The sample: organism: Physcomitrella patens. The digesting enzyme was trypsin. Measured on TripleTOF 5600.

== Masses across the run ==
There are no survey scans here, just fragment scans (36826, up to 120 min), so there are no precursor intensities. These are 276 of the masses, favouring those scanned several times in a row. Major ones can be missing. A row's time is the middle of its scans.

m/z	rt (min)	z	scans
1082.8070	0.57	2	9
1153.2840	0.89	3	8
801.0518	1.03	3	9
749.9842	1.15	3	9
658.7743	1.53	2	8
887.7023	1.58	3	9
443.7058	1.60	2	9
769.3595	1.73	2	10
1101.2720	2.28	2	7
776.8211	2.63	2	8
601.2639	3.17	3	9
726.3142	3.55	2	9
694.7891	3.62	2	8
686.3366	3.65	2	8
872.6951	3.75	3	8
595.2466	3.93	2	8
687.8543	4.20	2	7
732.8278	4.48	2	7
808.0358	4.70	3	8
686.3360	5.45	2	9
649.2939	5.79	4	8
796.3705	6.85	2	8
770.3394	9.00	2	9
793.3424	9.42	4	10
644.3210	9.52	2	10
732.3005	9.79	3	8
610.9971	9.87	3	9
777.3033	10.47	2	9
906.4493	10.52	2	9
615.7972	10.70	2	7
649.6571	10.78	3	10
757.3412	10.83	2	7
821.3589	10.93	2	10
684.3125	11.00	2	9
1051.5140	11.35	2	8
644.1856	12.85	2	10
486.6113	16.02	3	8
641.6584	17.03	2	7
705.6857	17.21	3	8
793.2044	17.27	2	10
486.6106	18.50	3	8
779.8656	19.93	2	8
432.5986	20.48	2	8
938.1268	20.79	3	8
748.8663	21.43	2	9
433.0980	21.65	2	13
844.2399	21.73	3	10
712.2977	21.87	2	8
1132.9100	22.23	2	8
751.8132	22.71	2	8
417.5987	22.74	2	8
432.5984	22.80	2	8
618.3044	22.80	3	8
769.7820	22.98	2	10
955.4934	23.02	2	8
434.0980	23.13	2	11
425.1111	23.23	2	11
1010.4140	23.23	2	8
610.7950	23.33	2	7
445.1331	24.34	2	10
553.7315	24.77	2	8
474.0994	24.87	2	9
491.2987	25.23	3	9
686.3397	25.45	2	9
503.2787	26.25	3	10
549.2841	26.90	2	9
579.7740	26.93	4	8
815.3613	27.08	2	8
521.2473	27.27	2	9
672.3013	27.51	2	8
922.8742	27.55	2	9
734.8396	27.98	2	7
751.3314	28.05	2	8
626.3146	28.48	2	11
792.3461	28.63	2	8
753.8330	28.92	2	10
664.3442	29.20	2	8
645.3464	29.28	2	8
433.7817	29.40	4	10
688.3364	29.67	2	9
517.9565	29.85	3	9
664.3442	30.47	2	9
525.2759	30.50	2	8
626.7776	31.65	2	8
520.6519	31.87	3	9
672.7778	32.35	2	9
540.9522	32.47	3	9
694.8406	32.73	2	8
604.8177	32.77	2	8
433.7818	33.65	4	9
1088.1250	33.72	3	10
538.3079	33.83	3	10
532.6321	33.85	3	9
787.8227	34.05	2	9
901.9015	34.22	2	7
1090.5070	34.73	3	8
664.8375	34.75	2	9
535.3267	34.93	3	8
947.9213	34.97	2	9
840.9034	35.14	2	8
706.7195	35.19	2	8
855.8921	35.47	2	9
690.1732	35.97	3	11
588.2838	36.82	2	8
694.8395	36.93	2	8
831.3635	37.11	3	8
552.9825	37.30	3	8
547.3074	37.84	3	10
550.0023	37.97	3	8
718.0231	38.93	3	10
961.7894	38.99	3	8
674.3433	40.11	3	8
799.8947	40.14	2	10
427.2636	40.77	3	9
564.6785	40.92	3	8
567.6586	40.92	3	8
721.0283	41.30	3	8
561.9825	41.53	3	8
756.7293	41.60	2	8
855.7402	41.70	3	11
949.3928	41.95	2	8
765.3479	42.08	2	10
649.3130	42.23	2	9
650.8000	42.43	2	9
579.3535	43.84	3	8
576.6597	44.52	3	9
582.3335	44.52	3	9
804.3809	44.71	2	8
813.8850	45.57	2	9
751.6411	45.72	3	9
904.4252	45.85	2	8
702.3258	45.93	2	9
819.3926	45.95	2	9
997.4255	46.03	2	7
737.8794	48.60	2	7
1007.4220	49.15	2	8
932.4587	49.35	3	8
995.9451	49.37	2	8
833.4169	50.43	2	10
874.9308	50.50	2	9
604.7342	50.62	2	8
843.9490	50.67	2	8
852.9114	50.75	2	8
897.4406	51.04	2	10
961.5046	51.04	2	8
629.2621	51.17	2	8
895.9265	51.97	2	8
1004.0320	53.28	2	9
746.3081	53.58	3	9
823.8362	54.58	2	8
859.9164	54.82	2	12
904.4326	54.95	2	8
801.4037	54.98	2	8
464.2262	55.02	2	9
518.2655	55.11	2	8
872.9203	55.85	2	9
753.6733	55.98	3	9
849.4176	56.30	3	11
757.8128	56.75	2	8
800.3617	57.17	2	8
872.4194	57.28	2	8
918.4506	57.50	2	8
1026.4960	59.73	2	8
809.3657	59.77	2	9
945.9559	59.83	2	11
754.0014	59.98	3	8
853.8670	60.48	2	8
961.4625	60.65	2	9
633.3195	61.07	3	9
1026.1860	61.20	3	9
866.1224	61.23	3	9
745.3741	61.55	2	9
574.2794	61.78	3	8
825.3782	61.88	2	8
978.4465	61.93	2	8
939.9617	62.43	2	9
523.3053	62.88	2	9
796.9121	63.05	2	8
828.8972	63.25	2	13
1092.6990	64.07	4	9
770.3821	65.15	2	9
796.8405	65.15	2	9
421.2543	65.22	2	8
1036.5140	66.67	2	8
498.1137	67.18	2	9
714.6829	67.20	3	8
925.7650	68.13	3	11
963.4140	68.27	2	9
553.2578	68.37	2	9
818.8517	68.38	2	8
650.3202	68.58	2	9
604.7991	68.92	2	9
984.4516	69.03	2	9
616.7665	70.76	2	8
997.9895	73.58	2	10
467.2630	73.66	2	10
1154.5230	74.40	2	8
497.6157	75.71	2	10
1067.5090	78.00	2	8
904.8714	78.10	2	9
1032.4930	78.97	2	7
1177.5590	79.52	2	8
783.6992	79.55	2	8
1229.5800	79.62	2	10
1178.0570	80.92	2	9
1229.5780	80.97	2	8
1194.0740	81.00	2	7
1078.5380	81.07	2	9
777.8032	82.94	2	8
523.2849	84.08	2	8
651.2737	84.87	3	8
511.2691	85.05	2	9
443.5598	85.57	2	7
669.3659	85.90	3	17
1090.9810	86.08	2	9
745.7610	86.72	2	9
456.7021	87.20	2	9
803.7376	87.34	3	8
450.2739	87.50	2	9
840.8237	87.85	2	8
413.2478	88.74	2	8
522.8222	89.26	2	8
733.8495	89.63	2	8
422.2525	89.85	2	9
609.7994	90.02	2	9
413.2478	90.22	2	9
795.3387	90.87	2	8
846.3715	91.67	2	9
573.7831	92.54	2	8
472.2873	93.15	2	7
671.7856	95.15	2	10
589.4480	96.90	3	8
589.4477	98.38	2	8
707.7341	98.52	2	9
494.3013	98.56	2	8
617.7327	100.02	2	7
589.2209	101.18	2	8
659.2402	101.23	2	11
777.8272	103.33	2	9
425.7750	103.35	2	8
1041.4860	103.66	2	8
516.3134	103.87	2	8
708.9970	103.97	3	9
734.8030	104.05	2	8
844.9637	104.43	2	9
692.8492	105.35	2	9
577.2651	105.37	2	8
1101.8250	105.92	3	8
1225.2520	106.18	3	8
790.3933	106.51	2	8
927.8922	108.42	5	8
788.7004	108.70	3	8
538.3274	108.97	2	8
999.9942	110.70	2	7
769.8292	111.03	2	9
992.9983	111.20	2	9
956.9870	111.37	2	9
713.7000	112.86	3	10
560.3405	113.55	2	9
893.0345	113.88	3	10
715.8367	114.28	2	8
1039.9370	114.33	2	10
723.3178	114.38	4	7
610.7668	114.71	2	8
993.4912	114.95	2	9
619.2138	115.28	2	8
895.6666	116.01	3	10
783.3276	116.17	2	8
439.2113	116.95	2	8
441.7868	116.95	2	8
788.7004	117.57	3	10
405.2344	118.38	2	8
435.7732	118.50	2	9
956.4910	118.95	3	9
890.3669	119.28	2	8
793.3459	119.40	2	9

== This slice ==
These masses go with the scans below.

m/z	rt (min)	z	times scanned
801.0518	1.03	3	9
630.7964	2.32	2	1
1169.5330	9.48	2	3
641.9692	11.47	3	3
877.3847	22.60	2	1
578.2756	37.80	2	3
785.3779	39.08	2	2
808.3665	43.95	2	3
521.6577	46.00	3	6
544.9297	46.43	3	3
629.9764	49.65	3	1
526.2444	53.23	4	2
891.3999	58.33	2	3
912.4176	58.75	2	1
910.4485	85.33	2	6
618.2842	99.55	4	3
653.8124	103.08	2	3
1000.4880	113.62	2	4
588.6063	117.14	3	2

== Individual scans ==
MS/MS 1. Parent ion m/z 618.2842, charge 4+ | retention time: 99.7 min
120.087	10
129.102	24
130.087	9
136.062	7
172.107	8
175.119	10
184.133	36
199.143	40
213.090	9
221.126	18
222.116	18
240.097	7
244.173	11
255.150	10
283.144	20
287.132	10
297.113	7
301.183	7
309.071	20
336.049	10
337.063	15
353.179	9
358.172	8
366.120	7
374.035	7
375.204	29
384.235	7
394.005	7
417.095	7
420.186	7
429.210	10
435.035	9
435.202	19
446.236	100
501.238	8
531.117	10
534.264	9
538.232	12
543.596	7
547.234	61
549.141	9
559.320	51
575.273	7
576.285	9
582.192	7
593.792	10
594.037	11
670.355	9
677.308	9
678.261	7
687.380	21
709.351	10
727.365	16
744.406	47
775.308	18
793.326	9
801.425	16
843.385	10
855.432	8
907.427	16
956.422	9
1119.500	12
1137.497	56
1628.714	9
Fragment assignments:
ion	m/z
y1+ +R	175.119
y3+ +AE	375.204
y4+ +A	446.236
y5+ +I	559.320
y6+ +Q	687.380
y7+ +G	744.406
y2-NH3+	287.132
y3-NH3+	358.172
y4-NH3+	429.210
y6-NH3+	670.355
y8-NH3+	855.432
b5-H2O++	222.116
b13-H3PO4++	677.308
b16-H3PO4++	843.385
prec-H3PO4++++	593.792
internal RETF	534.264
Suggested sequence: KTSGSGS(ph)QHDRETFQGQIAAER
Estimated probability: 20%
Could also be: KTSGS(ph)GSQHDRETFQGQIAAER (20%); KT(ph)SGSGSQHDRETFQGQIAAER (15%); KTS(ph)GSGSQHDRETFQGQIAAER (15%)
Positional isomers that this scan does not fully resolve.

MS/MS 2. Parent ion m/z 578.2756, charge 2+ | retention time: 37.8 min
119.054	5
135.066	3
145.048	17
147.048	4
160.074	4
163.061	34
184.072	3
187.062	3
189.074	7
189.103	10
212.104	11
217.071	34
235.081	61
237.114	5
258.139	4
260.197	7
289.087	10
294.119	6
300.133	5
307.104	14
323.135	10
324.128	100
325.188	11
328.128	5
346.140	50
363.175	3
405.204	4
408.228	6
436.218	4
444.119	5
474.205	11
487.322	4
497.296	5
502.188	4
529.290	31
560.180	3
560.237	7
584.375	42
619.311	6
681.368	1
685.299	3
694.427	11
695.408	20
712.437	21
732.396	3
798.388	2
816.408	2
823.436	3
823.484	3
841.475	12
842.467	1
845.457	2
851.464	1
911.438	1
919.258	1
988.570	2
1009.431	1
Fragment assignments:
ion	m/z
y2+ +LK	260.197
y4+ +NL	487.322
y5+ +P	584.375
y6+ +Q	712.437
y7+ +E	841.475
b3+ +S(ph)FE	444.119
b8+	1009.431
y6-NH3+	695.408
b3-H3PO4+	346.140
b4-H3PO4+	474.205
b6-H3PO4+	685.299
b7-H3PO4+	798.388
prec-H3PO4++	529.290
internal PNL	325.188
Suggested sequence: S(ph)FEQPNLLK
Estimated probability: 99%

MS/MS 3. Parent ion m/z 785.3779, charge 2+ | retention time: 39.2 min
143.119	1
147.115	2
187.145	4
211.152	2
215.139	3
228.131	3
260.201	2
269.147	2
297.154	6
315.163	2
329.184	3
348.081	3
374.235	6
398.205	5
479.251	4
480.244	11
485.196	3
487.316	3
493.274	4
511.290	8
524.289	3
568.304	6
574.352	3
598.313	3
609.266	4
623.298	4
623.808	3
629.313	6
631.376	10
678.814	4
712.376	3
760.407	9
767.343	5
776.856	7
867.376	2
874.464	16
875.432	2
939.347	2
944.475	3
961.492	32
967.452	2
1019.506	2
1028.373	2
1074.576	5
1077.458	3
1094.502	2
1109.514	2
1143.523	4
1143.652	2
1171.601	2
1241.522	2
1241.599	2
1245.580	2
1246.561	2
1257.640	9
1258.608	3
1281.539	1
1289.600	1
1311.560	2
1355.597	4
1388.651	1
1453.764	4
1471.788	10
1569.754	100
Fragment assignments:
ion	m/z
y1+ +K	147.115
y2+ +I	260.201
y3+ +N	374.235
y4+ +L	487.316
y5+ +S	574.352
y6+ +G	631.376
y7+ +E	760.407
y8+ +N	874.464
y9+ +S	961.492
y10+ +L	1074.576
y11+ +S(ph)	1241.599
y12+ +N	1355.597
b2+ +TL	215.139
b3+ +N	329.184
b5+ +S(ph)L	609.266
y9-NH3+	944.475
y12-H3PO4+	1257.640
y12-H3PO4++	629.313
b4-H3PO4+	398.205
b5-H3PO4+	511.290
b6-H3PO4+	598.313
b7-H3PO4+	712.376
a2+	187.145
prec-NH3++	776.856
prec+	1569.754
Suggested sequence: TLNS(ph)LSNEGSLNIK
Estimated probability: 99%

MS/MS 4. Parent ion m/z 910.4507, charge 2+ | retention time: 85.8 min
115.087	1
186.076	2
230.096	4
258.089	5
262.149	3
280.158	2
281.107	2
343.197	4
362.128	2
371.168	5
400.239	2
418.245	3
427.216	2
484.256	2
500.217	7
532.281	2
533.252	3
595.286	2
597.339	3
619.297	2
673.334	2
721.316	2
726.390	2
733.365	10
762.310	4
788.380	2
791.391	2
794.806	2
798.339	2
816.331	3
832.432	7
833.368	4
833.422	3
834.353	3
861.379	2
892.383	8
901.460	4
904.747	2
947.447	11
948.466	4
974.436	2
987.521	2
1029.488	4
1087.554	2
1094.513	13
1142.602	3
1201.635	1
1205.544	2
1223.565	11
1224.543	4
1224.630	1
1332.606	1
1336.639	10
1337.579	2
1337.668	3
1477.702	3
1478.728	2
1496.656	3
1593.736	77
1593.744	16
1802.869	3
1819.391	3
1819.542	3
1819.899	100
Fragment assignments:
ion	m/z
y2+ +SR	262.149
y4+ +GV	418.245
y5+ +N	532.281
y7+ +NS	733.365
y8+ +V	832.432
y9+ +D	947.447
y10+ +F	1094.513
y11+ +E	1223.565
y12+ +L	1336.639
y13+ +C(cam)	1496.656
y14+ +P	1593.736
b4+	484.256
b5+ +L	597.339
b6+ +E	726.390
b9+ +FDV	1087.554
y11-H2O+	1205.544
y14-H2O++	788.380
prec-H2O++	901.460
prec+	1819.899
internal PC(cam)-CO	230.096
internal PC(cam)	258.089
internal PC(cam)LE	500.217
internal PC(cam)LEFD	762.310
Suggested sequence: LIPC(cam)LEFDVNSNGVSR
Estimated probability: 99%

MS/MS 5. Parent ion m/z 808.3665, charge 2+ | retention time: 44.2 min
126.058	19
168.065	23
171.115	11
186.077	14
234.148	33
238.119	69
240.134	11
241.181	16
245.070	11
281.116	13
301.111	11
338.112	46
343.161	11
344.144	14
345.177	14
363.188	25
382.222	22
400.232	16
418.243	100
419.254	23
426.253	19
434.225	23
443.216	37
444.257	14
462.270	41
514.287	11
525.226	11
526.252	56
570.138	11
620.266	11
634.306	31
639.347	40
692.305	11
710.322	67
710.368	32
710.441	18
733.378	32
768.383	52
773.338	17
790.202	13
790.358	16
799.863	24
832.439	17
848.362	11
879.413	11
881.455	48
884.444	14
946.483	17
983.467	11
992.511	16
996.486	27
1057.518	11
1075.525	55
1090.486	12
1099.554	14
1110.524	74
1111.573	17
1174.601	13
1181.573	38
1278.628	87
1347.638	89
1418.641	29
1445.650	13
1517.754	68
Fragment assignments:
ion	m/z
y2+ +SK	234.148
y3+ +E	363.188
y4+ +Y	526.252
y5+ +I	639.347
y6+ +E	768.383
y7+ +I	881.455
y8+ +D	996.486
y9+ +N	1110.524
y10+ +A	1181.573
y11+ +P	1278.628
b2+ +AV	171.115
b3+ +S(ph)	338.112
b8+	848.362
b10+ +EI	1090.486
y3-H2O+	345.177
y12-H3PO4+	1347.638
b3-H3PO4+	240.134
b9-H3PO4+	879.413
b10-H3PO4+	992.511
prec-NH3++	799.863
internal NDI	343.161
Suggested sequence: AVS(ph)PANDIEIYESK
Estimated probability: 99%
Probably mixed in: VVDEVENVVEASAEK/2 at m/z 808.90, with y4+ 434.225, b4+ 443.216, y6+ 634.306, y7+ 733.378, y8+ 832.439, b8+ 884.444, y9+ 946.483, y10+ 1075.525, y11+ 1174.601

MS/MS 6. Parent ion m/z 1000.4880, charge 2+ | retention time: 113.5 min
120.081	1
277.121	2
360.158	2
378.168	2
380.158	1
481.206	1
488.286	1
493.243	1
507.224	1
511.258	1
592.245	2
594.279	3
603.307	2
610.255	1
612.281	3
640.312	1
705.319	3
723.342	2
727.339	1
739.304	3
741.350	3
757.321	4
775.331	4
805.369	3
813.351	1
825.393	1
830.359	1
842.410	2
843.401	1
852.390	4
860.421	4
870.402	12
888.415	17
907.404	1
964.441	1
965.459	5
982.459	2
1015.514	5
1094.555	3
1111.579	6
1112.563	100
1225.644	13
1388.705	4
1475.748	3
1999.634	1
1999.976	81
Fragment assignments:
ion	m/z
y4+	488.286
y5+ +D	603.307
y7+ +SD	805.369
y9+ +PL	1015.514
y10+ +P	1112.563
y11+ +L	1225.644
y12+ +Y	1388.705
y13+ +S	1475.748
b2+ +FE	277.121
b3+ +T	378.168
b6+ +FSY	775.331
b7+ +L	888.415
y10-H2O+	1094.555
b3-H2O+	360.158
b4-H2O+	507.224
b6-H2O+	757.321
b7-H2O+	870.402
a7+	860.421
prec+	1999.976
internal FSYL	511.258
immonium F	120.081
Suggested sequence: FETFSYLPPLSDDQ(deam)IAR
Estimated probability: 95%

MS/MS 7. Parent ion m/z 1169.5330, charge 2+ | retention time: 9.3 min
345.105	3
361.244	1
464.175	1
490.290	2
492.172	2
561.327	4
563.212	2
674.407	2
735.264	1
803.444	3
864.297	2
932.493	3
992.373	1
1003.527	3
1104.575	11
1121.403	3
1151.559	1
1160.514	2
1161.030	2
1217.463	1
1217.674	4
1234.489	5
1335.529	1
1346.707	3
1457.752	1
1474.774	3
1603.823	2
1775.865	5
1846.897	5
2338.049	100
Fragment assignments:
ion	m/z
y3+ +LTK	361.244
y4+ +E	490.290
y5+ +A	561.327
y6+ +I	674.407
y7+ +E	803.444
y8+ +E	932.493
y9+ +A	1003.527
y10+ +T	1104.575
y11+ +I	1217.674
y12+ +E	1346.707
y13+ +Q	1474.774
y14+ +E	1603.823
y16+ +GD	1775.865
y17+ +A	1846.897
b3+ +DND	345.105
b4+ +F	492.172
b5+ +A	563.212
b7+ +GD	735.264
b8+ +E	864.297
b9+ +Q	992.373
b10+ +E	1121.403
b11+ +I	1234.489
b12+ +T	1335.529
y13-NH3+	1457.752
b11-NH3+	1217.463
a4+	464.175
prec-H2O++	1160.514
prec-NH3++	1161.030
prec+	2338.049
Suggested sequence: DNDFAGDEQEITAEEIAELTK
Estimated probability: 99%

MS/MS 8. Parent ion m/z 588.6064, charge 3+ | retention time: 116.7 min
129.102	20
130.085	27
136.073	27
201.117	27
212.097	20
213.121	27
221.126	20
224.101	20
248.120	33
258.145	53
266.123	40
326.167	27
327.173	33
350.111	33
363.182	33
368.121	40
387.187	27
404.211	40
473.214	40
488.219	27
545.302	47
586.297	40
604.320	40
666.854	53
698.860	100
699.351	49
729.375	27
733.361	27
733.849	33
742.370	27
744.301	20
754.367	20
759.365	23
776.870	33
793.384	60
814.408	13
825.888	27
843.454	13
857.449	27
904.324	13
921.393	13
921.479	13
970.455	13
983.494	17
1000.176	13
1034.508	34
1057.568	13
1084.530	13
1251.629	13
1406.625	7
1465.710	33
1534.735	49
Fragment assignments:
ion	m/z
y6+	793.384
y8+ +LQ	1034.508
y9++ +H	586.297
y12++ +PGA	698.860
b3+ +LSS(ph)	368.121
b10+	1084.530
y1-H2O+	129.102
y1-NH3+	130.085
y2-H2O+	258.145
y3-H2O+	387.187
y7-CH4SO+	857.449
y12-CH4SO++	666.854
y13-H3PO4+	1465.710
y13-H3PO4++	733.361
y14-H3PO4++	776.870
b3-H2O+	350.111
internal PGAH	363.182
Suggested sequence: LSS(ph)PGAHLQIQM(ox)EEK
Estimated probability: 80%
Could also be: LS(ph)SPGAHLQIQM(ox)EEK (15%)
Positional isomers that this scan does not fully resolve.

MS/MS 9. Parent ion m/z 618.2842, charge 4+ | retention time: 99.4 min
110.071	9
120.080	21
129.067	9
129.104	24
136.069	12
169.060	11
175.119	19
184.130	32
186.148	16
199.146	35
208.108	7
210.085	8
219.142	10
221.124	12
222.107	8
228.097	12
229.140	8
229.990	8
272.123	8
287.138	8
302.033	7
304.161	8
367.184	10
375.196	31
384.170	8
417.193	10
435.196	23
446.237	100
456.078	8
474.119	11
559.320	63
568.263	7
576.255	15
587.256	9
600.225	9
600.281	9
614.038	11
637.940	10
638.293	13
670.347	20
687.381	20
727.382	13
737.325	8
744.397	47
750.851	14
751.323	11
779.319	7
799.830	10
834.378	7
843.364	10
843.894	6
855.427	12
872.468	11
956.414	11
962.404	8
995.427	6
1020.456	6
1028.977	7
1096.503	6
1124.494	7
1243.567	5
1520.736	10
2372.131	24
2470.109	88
Fragment assignments:
ion	m/z
y1+ +R	175.119
y2+ +E	304.161
y3+ +A	375.196
y4+ +A	446.237
y5+ +I	559.320
y6+ +Q	687.381
y7+ +G	744.397
y8+ +Q	872.468
y13+	1520.736
b14++	799.830
b15+++ +Q	576.255
b17++ +GQ	956.414
b17+++	637.940
y2-NH3+	287.138
y6-NH3+	670.347
y7-NH3+	727.382
y8-NH3+	855.427
b14-H3PO4++	750.851
prec-NH3++++	614.038
prec+	2470.109
internal AAE	272.123
immonium H	110.071
immonium F	120.080
Suggested sequence: KTSGSGS(ph)QHDRETFQGQIAAER
Estimated probability: 25%
Could also be: KTSGS(ph)GSQHDRETFQGQIAAER (25%); KTS(ph)GSGSQHDRETFQGQIAAER (20%); KT(ph)SGSGSQHDRETFQGQIAAER (15%)
Positional isomers that this scan does not fully resolve.

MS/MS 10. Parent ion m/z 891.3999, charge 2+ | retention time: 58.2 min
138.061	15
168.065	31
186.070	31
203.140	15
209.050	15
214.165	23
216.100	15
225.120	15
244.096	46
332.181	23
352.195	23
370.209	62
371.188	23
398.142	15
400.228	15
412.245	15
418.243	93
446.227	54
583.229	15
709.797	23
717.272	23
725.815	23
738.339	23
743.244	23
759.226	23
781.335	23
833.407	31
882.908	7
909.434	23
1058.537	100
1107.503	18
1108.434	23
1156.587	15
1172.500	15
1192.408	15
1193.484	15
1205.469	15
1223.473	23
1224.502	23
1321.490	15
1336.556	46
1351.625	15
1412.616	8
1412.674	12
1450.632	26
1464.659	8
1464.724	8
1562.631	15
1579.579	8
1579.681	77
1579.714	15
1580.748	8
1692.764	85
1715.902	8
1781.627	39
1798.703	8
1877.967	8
Fragment assignments:
ion	m/z
y2+ +LA	203.140
y3+ +E	332.181
y4+ +N	446.227
y14+	1412.616
b3+ +QLQ	370.209
b12+	1223.473
b13+ +L	1336.556
b14+ +N	1450.632
b15+ +E	1579.681
b16+ +L	1692.764
b2-NH3+	225.120
b3-H2O+	352.195
b10-H3PO4+	909.434
b12-H2O+	1205.469
b15-NH3+	1562.631
prec-NH3++	882.908
Suggested sequence: QLQGPGTS(ph)SATDLNELA
Estimated probability: 35%
Could also be: QLQGPGT(ph)SSATDLNELA (25%); QLQGPGTSS(ph)ATDLNELA (25%); QLQGPGTSSAT(ph)DLNELA (5%)
Positional isomers that this scan does not fully resolve.

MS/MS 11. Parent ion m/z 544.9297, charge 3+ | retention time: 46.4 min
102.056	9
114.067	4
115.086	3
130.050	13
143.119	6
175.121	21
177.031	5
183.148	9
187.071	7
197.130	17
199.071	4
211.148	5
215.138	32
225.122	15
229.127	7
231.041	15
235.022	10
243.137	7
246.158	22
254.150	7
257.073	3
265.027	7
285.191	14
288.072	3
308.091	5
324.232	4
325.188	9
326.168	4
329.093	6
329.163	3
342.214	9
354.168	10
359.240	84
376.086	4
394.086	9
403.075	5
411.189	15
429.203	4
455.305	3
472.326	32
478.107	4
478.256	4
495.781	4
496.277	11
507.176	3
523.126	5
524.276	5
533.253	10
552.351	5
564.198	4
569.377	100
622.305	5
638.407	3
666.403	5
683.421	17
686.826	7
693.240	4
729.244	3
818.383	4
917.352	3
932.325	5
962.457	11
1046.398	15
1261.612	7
Fragment assignments:
ion	m/z
y1+ +R	175.121
y2+ +A	246.158
y3+ +I	359.240
y4+ +I	472.326
y5+ +P	569.377
y5++	285.191
y6+ +N	683.421
y6++	342.214
y9+ +GIC(gsh)	1261.612
b2+ +EL	243.137
b4+ +EG	429.203
y2-NH3+	229.127
y4-NH3+	455.305
y5-NH3+	552.351
y6-NH3+	666.403
y10-H2O++	686.826
b2-H2O+	225.122
b3-H2O+	354.168
b4-H2O+	411.189
b5-H2O+	524.276
b7-H2O+	1046.398
a1+	102.056
a2+	215.138
internal EG	187.071
internal PII	324.232
internal NPI	325.188
internal C(gsh)N	523.126
internal GIC(gsh)N	693.240
Suggested sequence: ELEGIC(gsh)NPIIAR
Estimated probability: 90%

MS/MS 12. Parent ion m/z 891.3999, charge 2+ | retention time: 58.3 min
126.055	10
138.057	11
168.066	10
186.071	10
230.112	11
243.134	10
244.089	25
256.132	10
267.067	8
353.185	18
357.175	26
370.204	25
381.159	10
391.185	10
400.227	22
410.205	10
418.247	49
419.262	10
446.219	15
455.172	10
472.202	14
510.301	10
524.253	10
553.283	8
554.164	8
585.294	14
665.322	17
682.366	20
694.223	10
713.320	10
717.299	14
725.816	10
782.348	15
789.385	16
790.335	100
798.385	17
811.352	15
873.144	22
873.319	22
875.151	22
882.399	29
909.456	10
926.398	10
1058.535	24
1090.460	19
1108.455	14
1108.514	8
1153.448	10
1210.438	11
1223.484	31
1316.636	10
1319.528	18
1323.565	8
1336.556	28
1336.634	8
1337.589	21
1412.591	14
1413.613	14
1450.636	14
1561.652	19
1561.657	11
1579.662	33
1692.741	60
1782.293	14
Fragment assignments:
ion	m/z
y4+	446.219
y14+	1412.591
b3+ +QLQ	370.204
b11+	1108.455
b12+ +D	1223.484
b13+ +L	1336.556
b14+ +N	1450.636
b15+ +E	1579.662
b16+ +L	1692.741
b3-NH3+	353.185
b4-NH3+	410.205
b7-NH3+	665.322
b10-H3PO4+	909.456
b11-H2O+	1090.460
b13-NH3+	1319.528
b15-H2O+	1561.652
prec-H2O++	882.399
internal LNE	357.175
internal DLNE	472.202
Suggested sequence: QLQGPGTS(ph)SATDLNELA
Estimated probability: 50%
Could also be: QLQGPGTSS(ph)ATDLNELA (45%)
Positional isomers that this scan does not fully resolve.

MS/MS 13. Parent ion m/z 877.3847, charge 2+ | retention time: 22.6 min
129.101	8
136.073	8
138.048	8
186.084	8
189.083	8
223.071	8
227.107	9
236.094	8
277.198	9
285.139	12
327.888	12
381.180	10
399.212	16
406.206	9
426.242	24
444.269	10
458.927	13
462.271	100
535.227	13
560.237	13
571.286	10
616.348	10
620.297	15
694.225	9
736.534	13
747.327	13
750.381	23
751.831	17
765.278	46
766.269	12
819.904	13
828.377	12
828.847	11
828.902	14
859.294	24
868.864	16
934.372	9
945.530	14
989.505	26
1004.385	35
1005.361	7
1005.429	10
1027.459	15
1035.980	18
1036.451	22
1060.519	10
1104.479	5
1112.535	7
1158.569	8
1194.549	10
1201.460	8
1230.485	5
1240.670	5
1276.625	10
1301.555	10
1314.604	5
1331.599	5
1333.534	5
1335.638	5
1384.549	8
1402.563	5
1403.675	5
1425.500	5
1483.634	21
Fragment assignments:
ion	m/z
y7+	750.381
y10+ +PAA	989.505
y11+ +A	1060.519
y13+ +M(ox)Q	1335.638
b6+	694.225
b7+ +A	765.278
b10+ +PAA	1004.385
b12+ +PE	1230.485
b13+ +A	1301.555
b14+ +T	1402.563
b14-H2O+	1384.549
b15-H2O+	1483.634
prec-NH3++	868.864
Suggested sequence: DDSTM(ox)QAPAAPEATVAY
Estimated probability: 90%

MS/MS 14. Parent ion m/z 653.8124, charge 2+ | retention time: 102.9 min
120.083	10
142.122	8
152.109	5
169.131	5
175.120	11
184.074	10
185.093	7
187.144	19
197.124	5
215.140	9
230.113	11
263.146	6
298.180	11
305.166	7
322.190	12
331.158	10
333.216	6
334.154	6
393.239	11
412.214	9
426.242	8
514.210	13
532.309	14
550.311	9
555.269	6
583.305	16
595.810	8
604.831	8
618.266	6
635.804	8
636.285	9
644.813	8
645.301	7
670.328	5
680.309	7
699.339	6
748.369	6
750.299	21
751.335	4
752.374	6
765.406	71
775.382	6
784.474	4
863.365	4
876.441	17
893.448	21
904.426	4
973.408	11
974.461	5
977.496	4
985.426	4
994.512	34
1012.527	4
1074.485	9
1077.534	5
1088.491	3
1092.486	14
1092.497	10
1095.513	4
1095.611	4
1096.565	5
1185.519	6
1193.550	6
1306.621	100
Fragment assignments:
ion	m/z
y1+ +R	175.120
y2+ +F	322.190
y4+ +NF	583.305
y5+ +S(ph)	750.299
y6+ +I	863.365
y8+ +TQ	1092.486
y9+ +T	1193.550
b2+ +LT	215.140
b8+	985.426
y2-NH3+	305.166
y6-H3PO4+	765.406
y7-H3PO4+	893.448
y8-H3PO4+	994.512
y8-H2O+	1074.485
b3-H2O+	298.180
b4-H2O+	426.242
a2+	187.144
prec-H3PO4++	604.831
prec-H2O++	644.813
prec-NH3++	645.301
prec+	1306.621
internal TQ	230.113
immonium F	120.083
Suggested sequence: LTTQIS(ph)NFFR
Estimated probability: 99%

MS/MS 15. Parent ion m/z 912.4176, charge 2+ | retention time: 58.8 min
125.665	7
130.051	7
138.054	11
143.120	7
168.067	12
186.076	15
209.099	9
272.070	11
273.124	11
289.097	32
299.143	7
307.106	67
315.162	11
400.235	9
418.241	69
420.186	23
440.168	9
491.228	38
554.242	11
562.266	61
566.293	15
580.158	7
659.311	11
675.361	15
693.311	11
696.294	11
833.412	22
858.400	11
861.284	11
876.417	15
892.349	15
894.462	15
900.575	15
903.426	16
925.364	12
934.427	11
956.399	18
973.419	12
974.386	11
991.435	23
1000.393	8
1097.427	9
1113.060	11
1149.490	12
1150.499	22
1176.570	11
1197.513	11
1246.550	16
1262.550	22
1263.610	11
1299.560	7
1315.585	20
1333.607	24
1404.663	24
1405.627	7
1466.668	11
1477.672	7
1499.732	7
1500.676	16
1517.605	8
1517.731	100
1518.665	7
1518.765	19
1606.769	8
Fragment assignments:
ion	m/z
y2+ +C(cam)Q	307.106
y3+ +I	420.186
y4+ +A	491.228
y5+ +A	562.266
y6+ +L	675.361
y8+ +SA	833.412
b8+	892.349
b11+ +VSA	1149.490
b12+ +L	1262.550
b13+ +A	1333.607
b14+ +A	1404.663
b15+ +I	1517.731
y1-NH3+	130.051
y2-H2O+	289.097
y13-H2O+	1405.627
b9-H2O+	973.419
b9-NH3+	974.386
b13-H2O+	1315.585
b15-H2O+	1499.732
b15-NH3+	1500.676
prec-H2O++	903.426
Suggested sequence: NATNM(ox)TDQVSALAAIC(cam)Q
Estimated probability: 45%
Could also be: NATNM(ox)TDQVSALAALC(cam)Q (45%)
Leucine and isoleucine cannot be told apart here.

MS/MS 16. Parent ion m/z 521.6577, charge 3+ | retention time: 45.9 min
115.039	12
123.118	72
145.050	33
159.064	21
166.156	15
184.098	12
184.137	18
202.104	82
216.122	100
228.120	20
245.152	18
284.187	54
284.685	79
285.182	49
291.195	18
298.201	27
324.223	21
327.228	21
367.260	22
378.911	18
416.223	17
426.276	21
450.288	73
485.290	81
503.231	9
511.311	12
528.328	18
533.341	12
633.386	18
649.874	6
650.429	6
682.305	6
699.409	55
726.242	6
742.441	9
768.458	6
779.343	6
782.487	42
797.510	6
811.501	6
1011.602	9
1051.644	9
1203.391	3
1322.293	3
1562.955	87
Fragment assignments: none made
Suggested sequence: none found

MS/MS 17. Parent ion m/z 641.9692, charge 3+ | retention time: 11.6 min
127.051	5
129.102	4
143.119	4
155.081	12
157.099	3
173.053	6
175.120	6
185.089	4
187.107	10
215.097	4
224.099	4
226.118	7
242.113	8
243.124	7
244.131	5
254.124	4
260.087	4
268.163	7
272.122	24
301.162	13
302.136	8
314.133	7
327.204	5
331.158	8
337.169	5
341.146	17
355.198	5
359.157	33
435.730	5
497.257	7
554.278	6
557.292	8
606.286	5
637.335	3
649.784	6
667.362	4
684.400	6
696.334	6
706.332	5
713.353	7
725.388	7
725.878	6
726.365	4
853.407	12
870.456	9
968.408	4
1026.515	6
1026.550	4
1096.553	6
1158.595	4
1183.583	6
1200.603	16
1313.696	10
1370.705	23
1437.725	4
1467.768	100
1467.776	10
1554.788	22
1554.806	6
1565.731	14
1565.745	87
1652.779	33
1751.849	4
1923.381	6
Fragment assignments:
ion	m/z
y1+ +R	175.120
y11++	606.286
y12++ +S	649.784
y13++ +L	706.332
y15+ +PG	1565.745
y16+ +S	1652.779
y17+ +V	1751.849
b2+ +GD	173.053
b3+ +V	272.122
b4+ +S	359.157
b8+	713.353
y6-H3PO4+	684.400
y8-H3PO4+	870.456
y8-H3PO4++	435.730
y10-H3PO4+	1026.550
y11-H3PO4++	557.292
y12-H3PO4+	1200.603
y13-H3PO4+	1313.696
y14-H3PO4+	1370.705
y15-H3PO4+	1467.768
y16-H3PO4+	1554.806
b4-H2O+	341.146
a3+	244.131
internal GV-CO	129.102
internal PG	155.081
internal GV	157.099
internal VS	187.107
internal SPG	242.113
internal DVS	302.136
internal SPGL	355.198
Suggested sequence: GDVSPGLSSGVGELGS(ph)NRR
Estimated probability: 99%

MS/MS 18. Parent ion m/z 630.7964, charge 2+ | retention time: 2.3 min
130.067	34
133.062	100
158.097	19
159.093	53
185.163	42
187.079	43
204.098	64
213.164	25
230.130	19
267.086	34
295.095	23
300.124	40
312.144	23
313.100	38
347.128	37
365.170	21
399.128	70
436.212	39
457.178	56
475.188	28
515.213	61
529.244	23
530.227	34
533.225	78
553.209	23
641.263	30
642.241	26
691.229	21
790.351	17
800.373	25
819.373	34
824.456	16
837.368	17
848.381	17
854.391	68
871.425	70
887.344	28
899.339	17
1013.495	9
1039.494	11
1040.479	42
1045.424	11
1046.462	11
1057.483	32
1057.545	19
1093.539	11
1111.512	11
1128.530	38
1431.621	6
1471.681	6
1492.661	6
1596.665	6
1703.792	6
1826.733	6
Fragment assignments:
ion	m/z
y1+ +N	133.062
y2+ +A	204.098
y7+	790.351
b7+	800.373
b8+ +A	871.425
b9+ +W	1057.483
b10+ +A	1128.530
b8-NH3+	854.391
b9-H2O+	1039.494
b9-NH3+	1040.479
b10-NH3+	1111.512
a2+	185.163
immonium W	159.093
Suggested sequence: VIEETNNAWAN
Estimated probability: 99%

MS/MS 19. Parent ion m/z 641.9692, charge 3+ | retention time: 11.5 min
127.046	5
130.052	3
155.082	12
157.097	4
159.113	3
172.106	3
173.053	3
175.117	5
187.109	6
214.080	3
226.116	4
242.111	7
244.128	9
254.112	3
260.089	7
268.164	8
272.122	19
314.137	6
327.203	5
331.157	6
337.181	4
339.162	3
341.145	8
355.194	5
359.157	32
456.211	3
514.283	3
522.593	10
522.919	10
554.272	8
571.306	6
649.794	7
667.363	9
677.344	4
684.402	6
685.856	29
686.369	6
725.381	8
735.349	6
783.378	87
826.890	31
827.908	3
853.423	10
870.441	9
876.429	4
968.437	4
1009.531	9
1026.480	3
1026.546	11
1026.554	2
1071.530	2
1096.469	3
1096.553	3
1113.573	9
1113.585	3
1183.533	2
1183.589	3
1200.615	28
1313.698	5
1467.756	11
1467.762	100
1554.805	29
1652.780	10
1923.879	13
The same precursor as scan 17 and at about the same time. The peaks in common include that scan's b2+, b3+, b4+, y1+, y12++ and y16+.
Fragment assignments:
ion	m/z
y1+ +R	175.117
y8+	968.437
y12++	649.794
y15++ +PGL	783.378
y16+ +S	1652.780
y16++	826.890
y17++ +V	876.429
b2+ +GD	173.053
b3+ +V	272.122
b4+ +S	359.157
b5+ +P	456.211
y4-H3PO4+	514.283
y5-H3PO4+	571.306
y6-H3PO4+	684.402
y8-H3PO4+	870.441
y10-H3PO4+	1026.546
y11-H3PO4+	1113.573
y12-H3PO4+	1200.615
y13-H3PO4+	1313.698
y14-H3PO4++	685.856
y15-H3PO4+	1467.762
y16-H3PO4+	1554.805
b3-H2O+	254.112
b4-H2O+	341.145
a3+	244.128
internal PG	155.082
internal GV	157.097
internal VS-CO	159.113
internal VS	187.109
internal PGL	268.164
Suggested sequence: GDVSPGLSSGVGELGS(ph)NRR
Estimated probability: 99%

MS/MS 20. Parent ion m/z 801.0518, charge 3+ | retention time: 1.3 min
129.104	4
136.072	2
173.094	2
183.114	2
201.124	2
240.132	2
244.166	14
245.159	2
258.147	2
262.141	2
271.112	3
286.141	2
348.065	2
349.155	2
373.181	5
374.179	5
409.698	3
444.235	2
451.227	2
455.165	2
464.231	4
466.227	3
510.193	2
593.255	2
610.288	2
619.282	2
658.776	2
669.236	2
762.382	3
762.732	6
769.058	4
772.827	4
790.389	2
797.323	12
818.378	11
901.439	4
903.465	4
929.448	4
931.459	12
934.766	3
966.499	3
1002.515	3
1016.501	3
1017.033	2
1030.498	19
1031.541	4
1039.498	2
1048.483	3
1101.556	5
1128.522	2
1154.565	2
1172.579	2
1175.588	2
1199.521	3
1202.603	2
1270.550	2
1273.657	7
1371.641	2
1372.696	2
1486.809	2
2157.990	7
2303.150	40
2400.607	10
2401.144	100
Fragment assignments:
ion	m/z
y2+ +PK	244.166
y10+	1199.521
y11+ +A	1270.550
y12+ +T	1371.641
b4+	464.231
b7+ +EPQ	818.378
b7++	409.698
b8+ +L	931.459
b8++	466.227
b11+ +VTA	1202.603
b12+ +A	1273.657
b19+	2157.990
y5-H3PO4++	286.141
y9-H3PO4+	1030.498
y10-H3PO4+	1101.556
y11-H3PO4+	1172.579
y13-H3PO4+	1372.696
a7+	790.389
a8+	903.465
prec+	2401.144
Suggested sequence: YSGREPQLVTAATTTRS(ph)EEPK
Estimated probability: 40%
Could also be: YSGREPQLVTAATT(ph)TRSEEPK (15%); YSGREPQLVTAATTT(ph)RSEEPK (15%); YSGREPQLVTAAT(ph)TTRSEEPK (15%)
Positional isomers that this scan does not fully resolve.

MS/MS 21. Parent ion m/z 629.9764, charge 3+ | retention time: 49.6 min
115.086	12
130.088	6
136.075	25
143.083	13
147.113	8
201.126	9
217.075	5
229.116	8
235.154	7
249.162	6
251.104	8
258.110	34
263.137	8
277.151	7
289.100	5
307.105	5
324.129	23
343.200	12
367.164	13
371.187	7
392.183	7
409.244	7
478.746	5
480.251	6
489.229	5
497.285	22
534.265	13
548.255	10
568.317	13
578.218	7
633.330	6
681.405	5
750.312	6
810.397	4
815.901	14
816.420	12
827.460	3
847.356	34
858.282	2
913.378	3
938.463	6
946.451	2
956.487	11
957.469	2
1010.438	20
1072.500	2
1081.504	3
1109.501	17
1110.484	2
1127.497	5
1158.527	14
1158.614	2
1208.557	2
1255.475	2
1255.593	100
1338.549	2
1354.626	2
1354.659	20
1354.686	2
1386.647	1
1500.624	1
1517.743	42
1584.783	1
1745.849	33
Fragment assignments:
ion	m/z
y1+ +K	147.113
y3+ +YV	409.244
y7+	956.487
y7++	478.746
y9+ +SD	1158.527
y10+ +P	1255.593
y11+ +V	1354.659
y12+ +Y	1517.743
y13++ +L	815.901
y14+ +D	1745.849
b2+ +AA	143.083
b3+ +D	258.110
b4+ +L	371.187
b5+ +Y	534.265
b6+ +V	633.330
y1-NH3+	130.088
y7-H2O+	938.463
a2+	115.086
a4+	343.200
internal DLY	392.183
immonium Y	136.075
Suggested sequence: AADLYVPSDERFDYVK
Estimated probability: 99%

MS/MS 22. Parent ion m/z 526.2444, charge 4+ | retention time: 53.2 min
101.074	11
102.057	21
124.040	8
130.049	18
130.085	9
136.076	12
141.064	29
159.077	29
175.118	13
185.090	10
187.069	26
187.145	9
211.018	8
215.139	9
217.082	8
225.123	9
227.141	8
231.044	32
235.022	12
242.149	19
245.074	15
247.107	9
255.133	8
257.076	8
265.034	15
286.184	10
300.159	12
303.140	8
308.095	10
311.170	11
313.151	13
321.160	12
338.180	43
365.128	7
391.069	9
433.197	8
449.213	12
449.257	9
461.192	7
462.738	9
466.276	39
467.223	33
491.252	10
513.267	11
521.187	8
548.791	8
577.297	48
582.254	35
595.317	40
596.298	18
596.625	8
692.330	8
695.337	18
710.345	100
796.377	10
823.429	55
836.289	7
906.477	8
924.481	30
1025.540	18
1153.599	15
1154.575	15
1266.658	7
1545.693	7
Fragment assignments:
ion	m/z
y3+ +YRK	466.276
y4+ +E	595.317
y5+ +D	710.345
y6+ +L	823.429
y7+ +T	924.481
y7++	462.738
y8+ +T	1025.540
y8++	513.267
y9++ +A	548.791
y10+ +G	1153.599
y10++	577.297
y11+ +I	1266.658
b2+ +GE	187.069
b3+ +L	300.159
b5+ +QC(gsh)	836.289
y1-NH3+	130.085
y2-NH3+	286.184
y3-NH3+	449.257
y5-H2O+	692.330
y7-H2O+	906.477
a2+	159.077
internal TL-CO	187.145
internal TL	215.139
internal DE-CO	217.082
internal LQ	242.149
internal DE	245.074
internal EYR	449.213
immonium Y	136.076
Suggested sequence: GELQC(gsh)IGATTLDEYRK
Estimated probability: 65%
Could also be: GELQC(gsh)IGATTIDEYRK (25%)
Leucine and isoleucine cannot be told apart here.

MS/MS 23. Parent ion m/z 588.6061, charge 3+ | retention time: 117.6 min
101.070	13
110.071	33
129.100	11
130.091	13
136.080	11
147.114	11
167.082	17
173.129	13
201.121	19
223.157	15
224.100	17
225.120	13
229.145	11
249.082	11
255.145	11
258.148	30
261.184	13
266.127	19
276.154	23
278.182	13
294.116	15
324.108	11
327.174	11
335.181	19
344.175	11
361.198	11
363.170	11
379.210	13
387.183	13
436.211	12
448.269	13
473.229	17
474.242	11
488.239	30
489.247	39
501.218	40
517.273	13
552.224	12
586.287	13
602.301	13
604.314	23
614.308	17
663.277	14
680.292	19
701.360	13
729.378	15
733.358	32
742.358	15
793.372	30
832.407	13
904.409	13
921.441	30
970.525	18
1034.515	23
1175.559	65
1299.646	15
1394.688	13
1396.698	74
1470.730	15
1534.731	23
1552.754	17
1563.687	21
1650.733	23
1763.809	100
Fragment assignments:
ion	m/z
y1+ +K	147.114
y2+ +E	276.154
y4+ +M(ox)E	552.224
y5+ +Q	680.292
y6+ +I	793.372
y7+ +Q	921.441
y8+ +L	1034.515
y9++ +H	586.287
y11+ +GA	1299.646
y12+ +P	1396.698
y13+ +S(ph)	1563.687
y14+ +S	1650.733
b2+ +LS	201.121
y2-H2O+	258.148
y3-H2O+	387.183
y5-NH3+	663.277
y6-CH4SO+	729.378
y7-NH3+	904.409
y8-CH4SO+	970.525
y13-H3PO4++	733.358
y14-H3PO4+	1552.754
a2+	173.129
prec+	1763.809
internal GAH	266.127
internal HLQ	379.210
immonium Q	101.070
immonium H	110.071
Suggested sequence: LSS(ph)PGAHLQIQM(ox)EEK
Estimated probability: 95%

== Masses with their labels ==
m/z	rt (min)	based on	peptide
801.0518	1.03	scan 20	YSGREPQLVTAATTTRS(ph)EEPK (site uncertain)
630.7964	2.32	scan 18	VIEETNNAWAN
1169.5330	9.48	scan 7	DNDFAGDEQEITAEEIAELTK
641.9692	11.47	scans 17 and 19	GDVSPGLSSGVGELGS(ph)NRR
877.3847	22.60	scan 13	DDSTM(ox)QAPAAPEATVAY
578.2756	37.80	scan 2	S(ph)FEQPNLLK
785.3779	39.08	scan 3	TLNS(ph)LSNEGSLNIK
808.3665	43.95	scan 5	AVS(ph)PANDIEIYESK
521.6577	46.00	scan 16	no label
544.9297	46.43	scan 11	ELEGIC(gsh)NPIIAR
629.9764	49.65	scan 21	AADLYVPSDERFDYVK
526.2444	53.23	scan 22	GELQC(gsh)IGATTLDEYRK (I or L uncertain)
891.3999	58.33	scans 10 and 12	QLQGPGTS(ph)SATDLNELA (site uncertain)
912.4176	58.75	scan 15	NATNM(ox)TDQVSALAAIC(cam)Q (I or L uncertain)
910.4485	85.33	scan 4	LIPC(cam)LEFDVNSNGVSR
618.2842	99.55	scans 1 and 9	KTSGSGS(ph)QHDRETFQGQIAAER (site uncertain)
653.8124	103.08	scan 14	LTTQIS(ph)NFFR
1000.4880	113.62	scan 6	FETFSYLPPLSDDQ(deam)IAR
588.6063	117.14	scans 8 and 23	LSS(ph)PGAHLQIQM(ox)EEK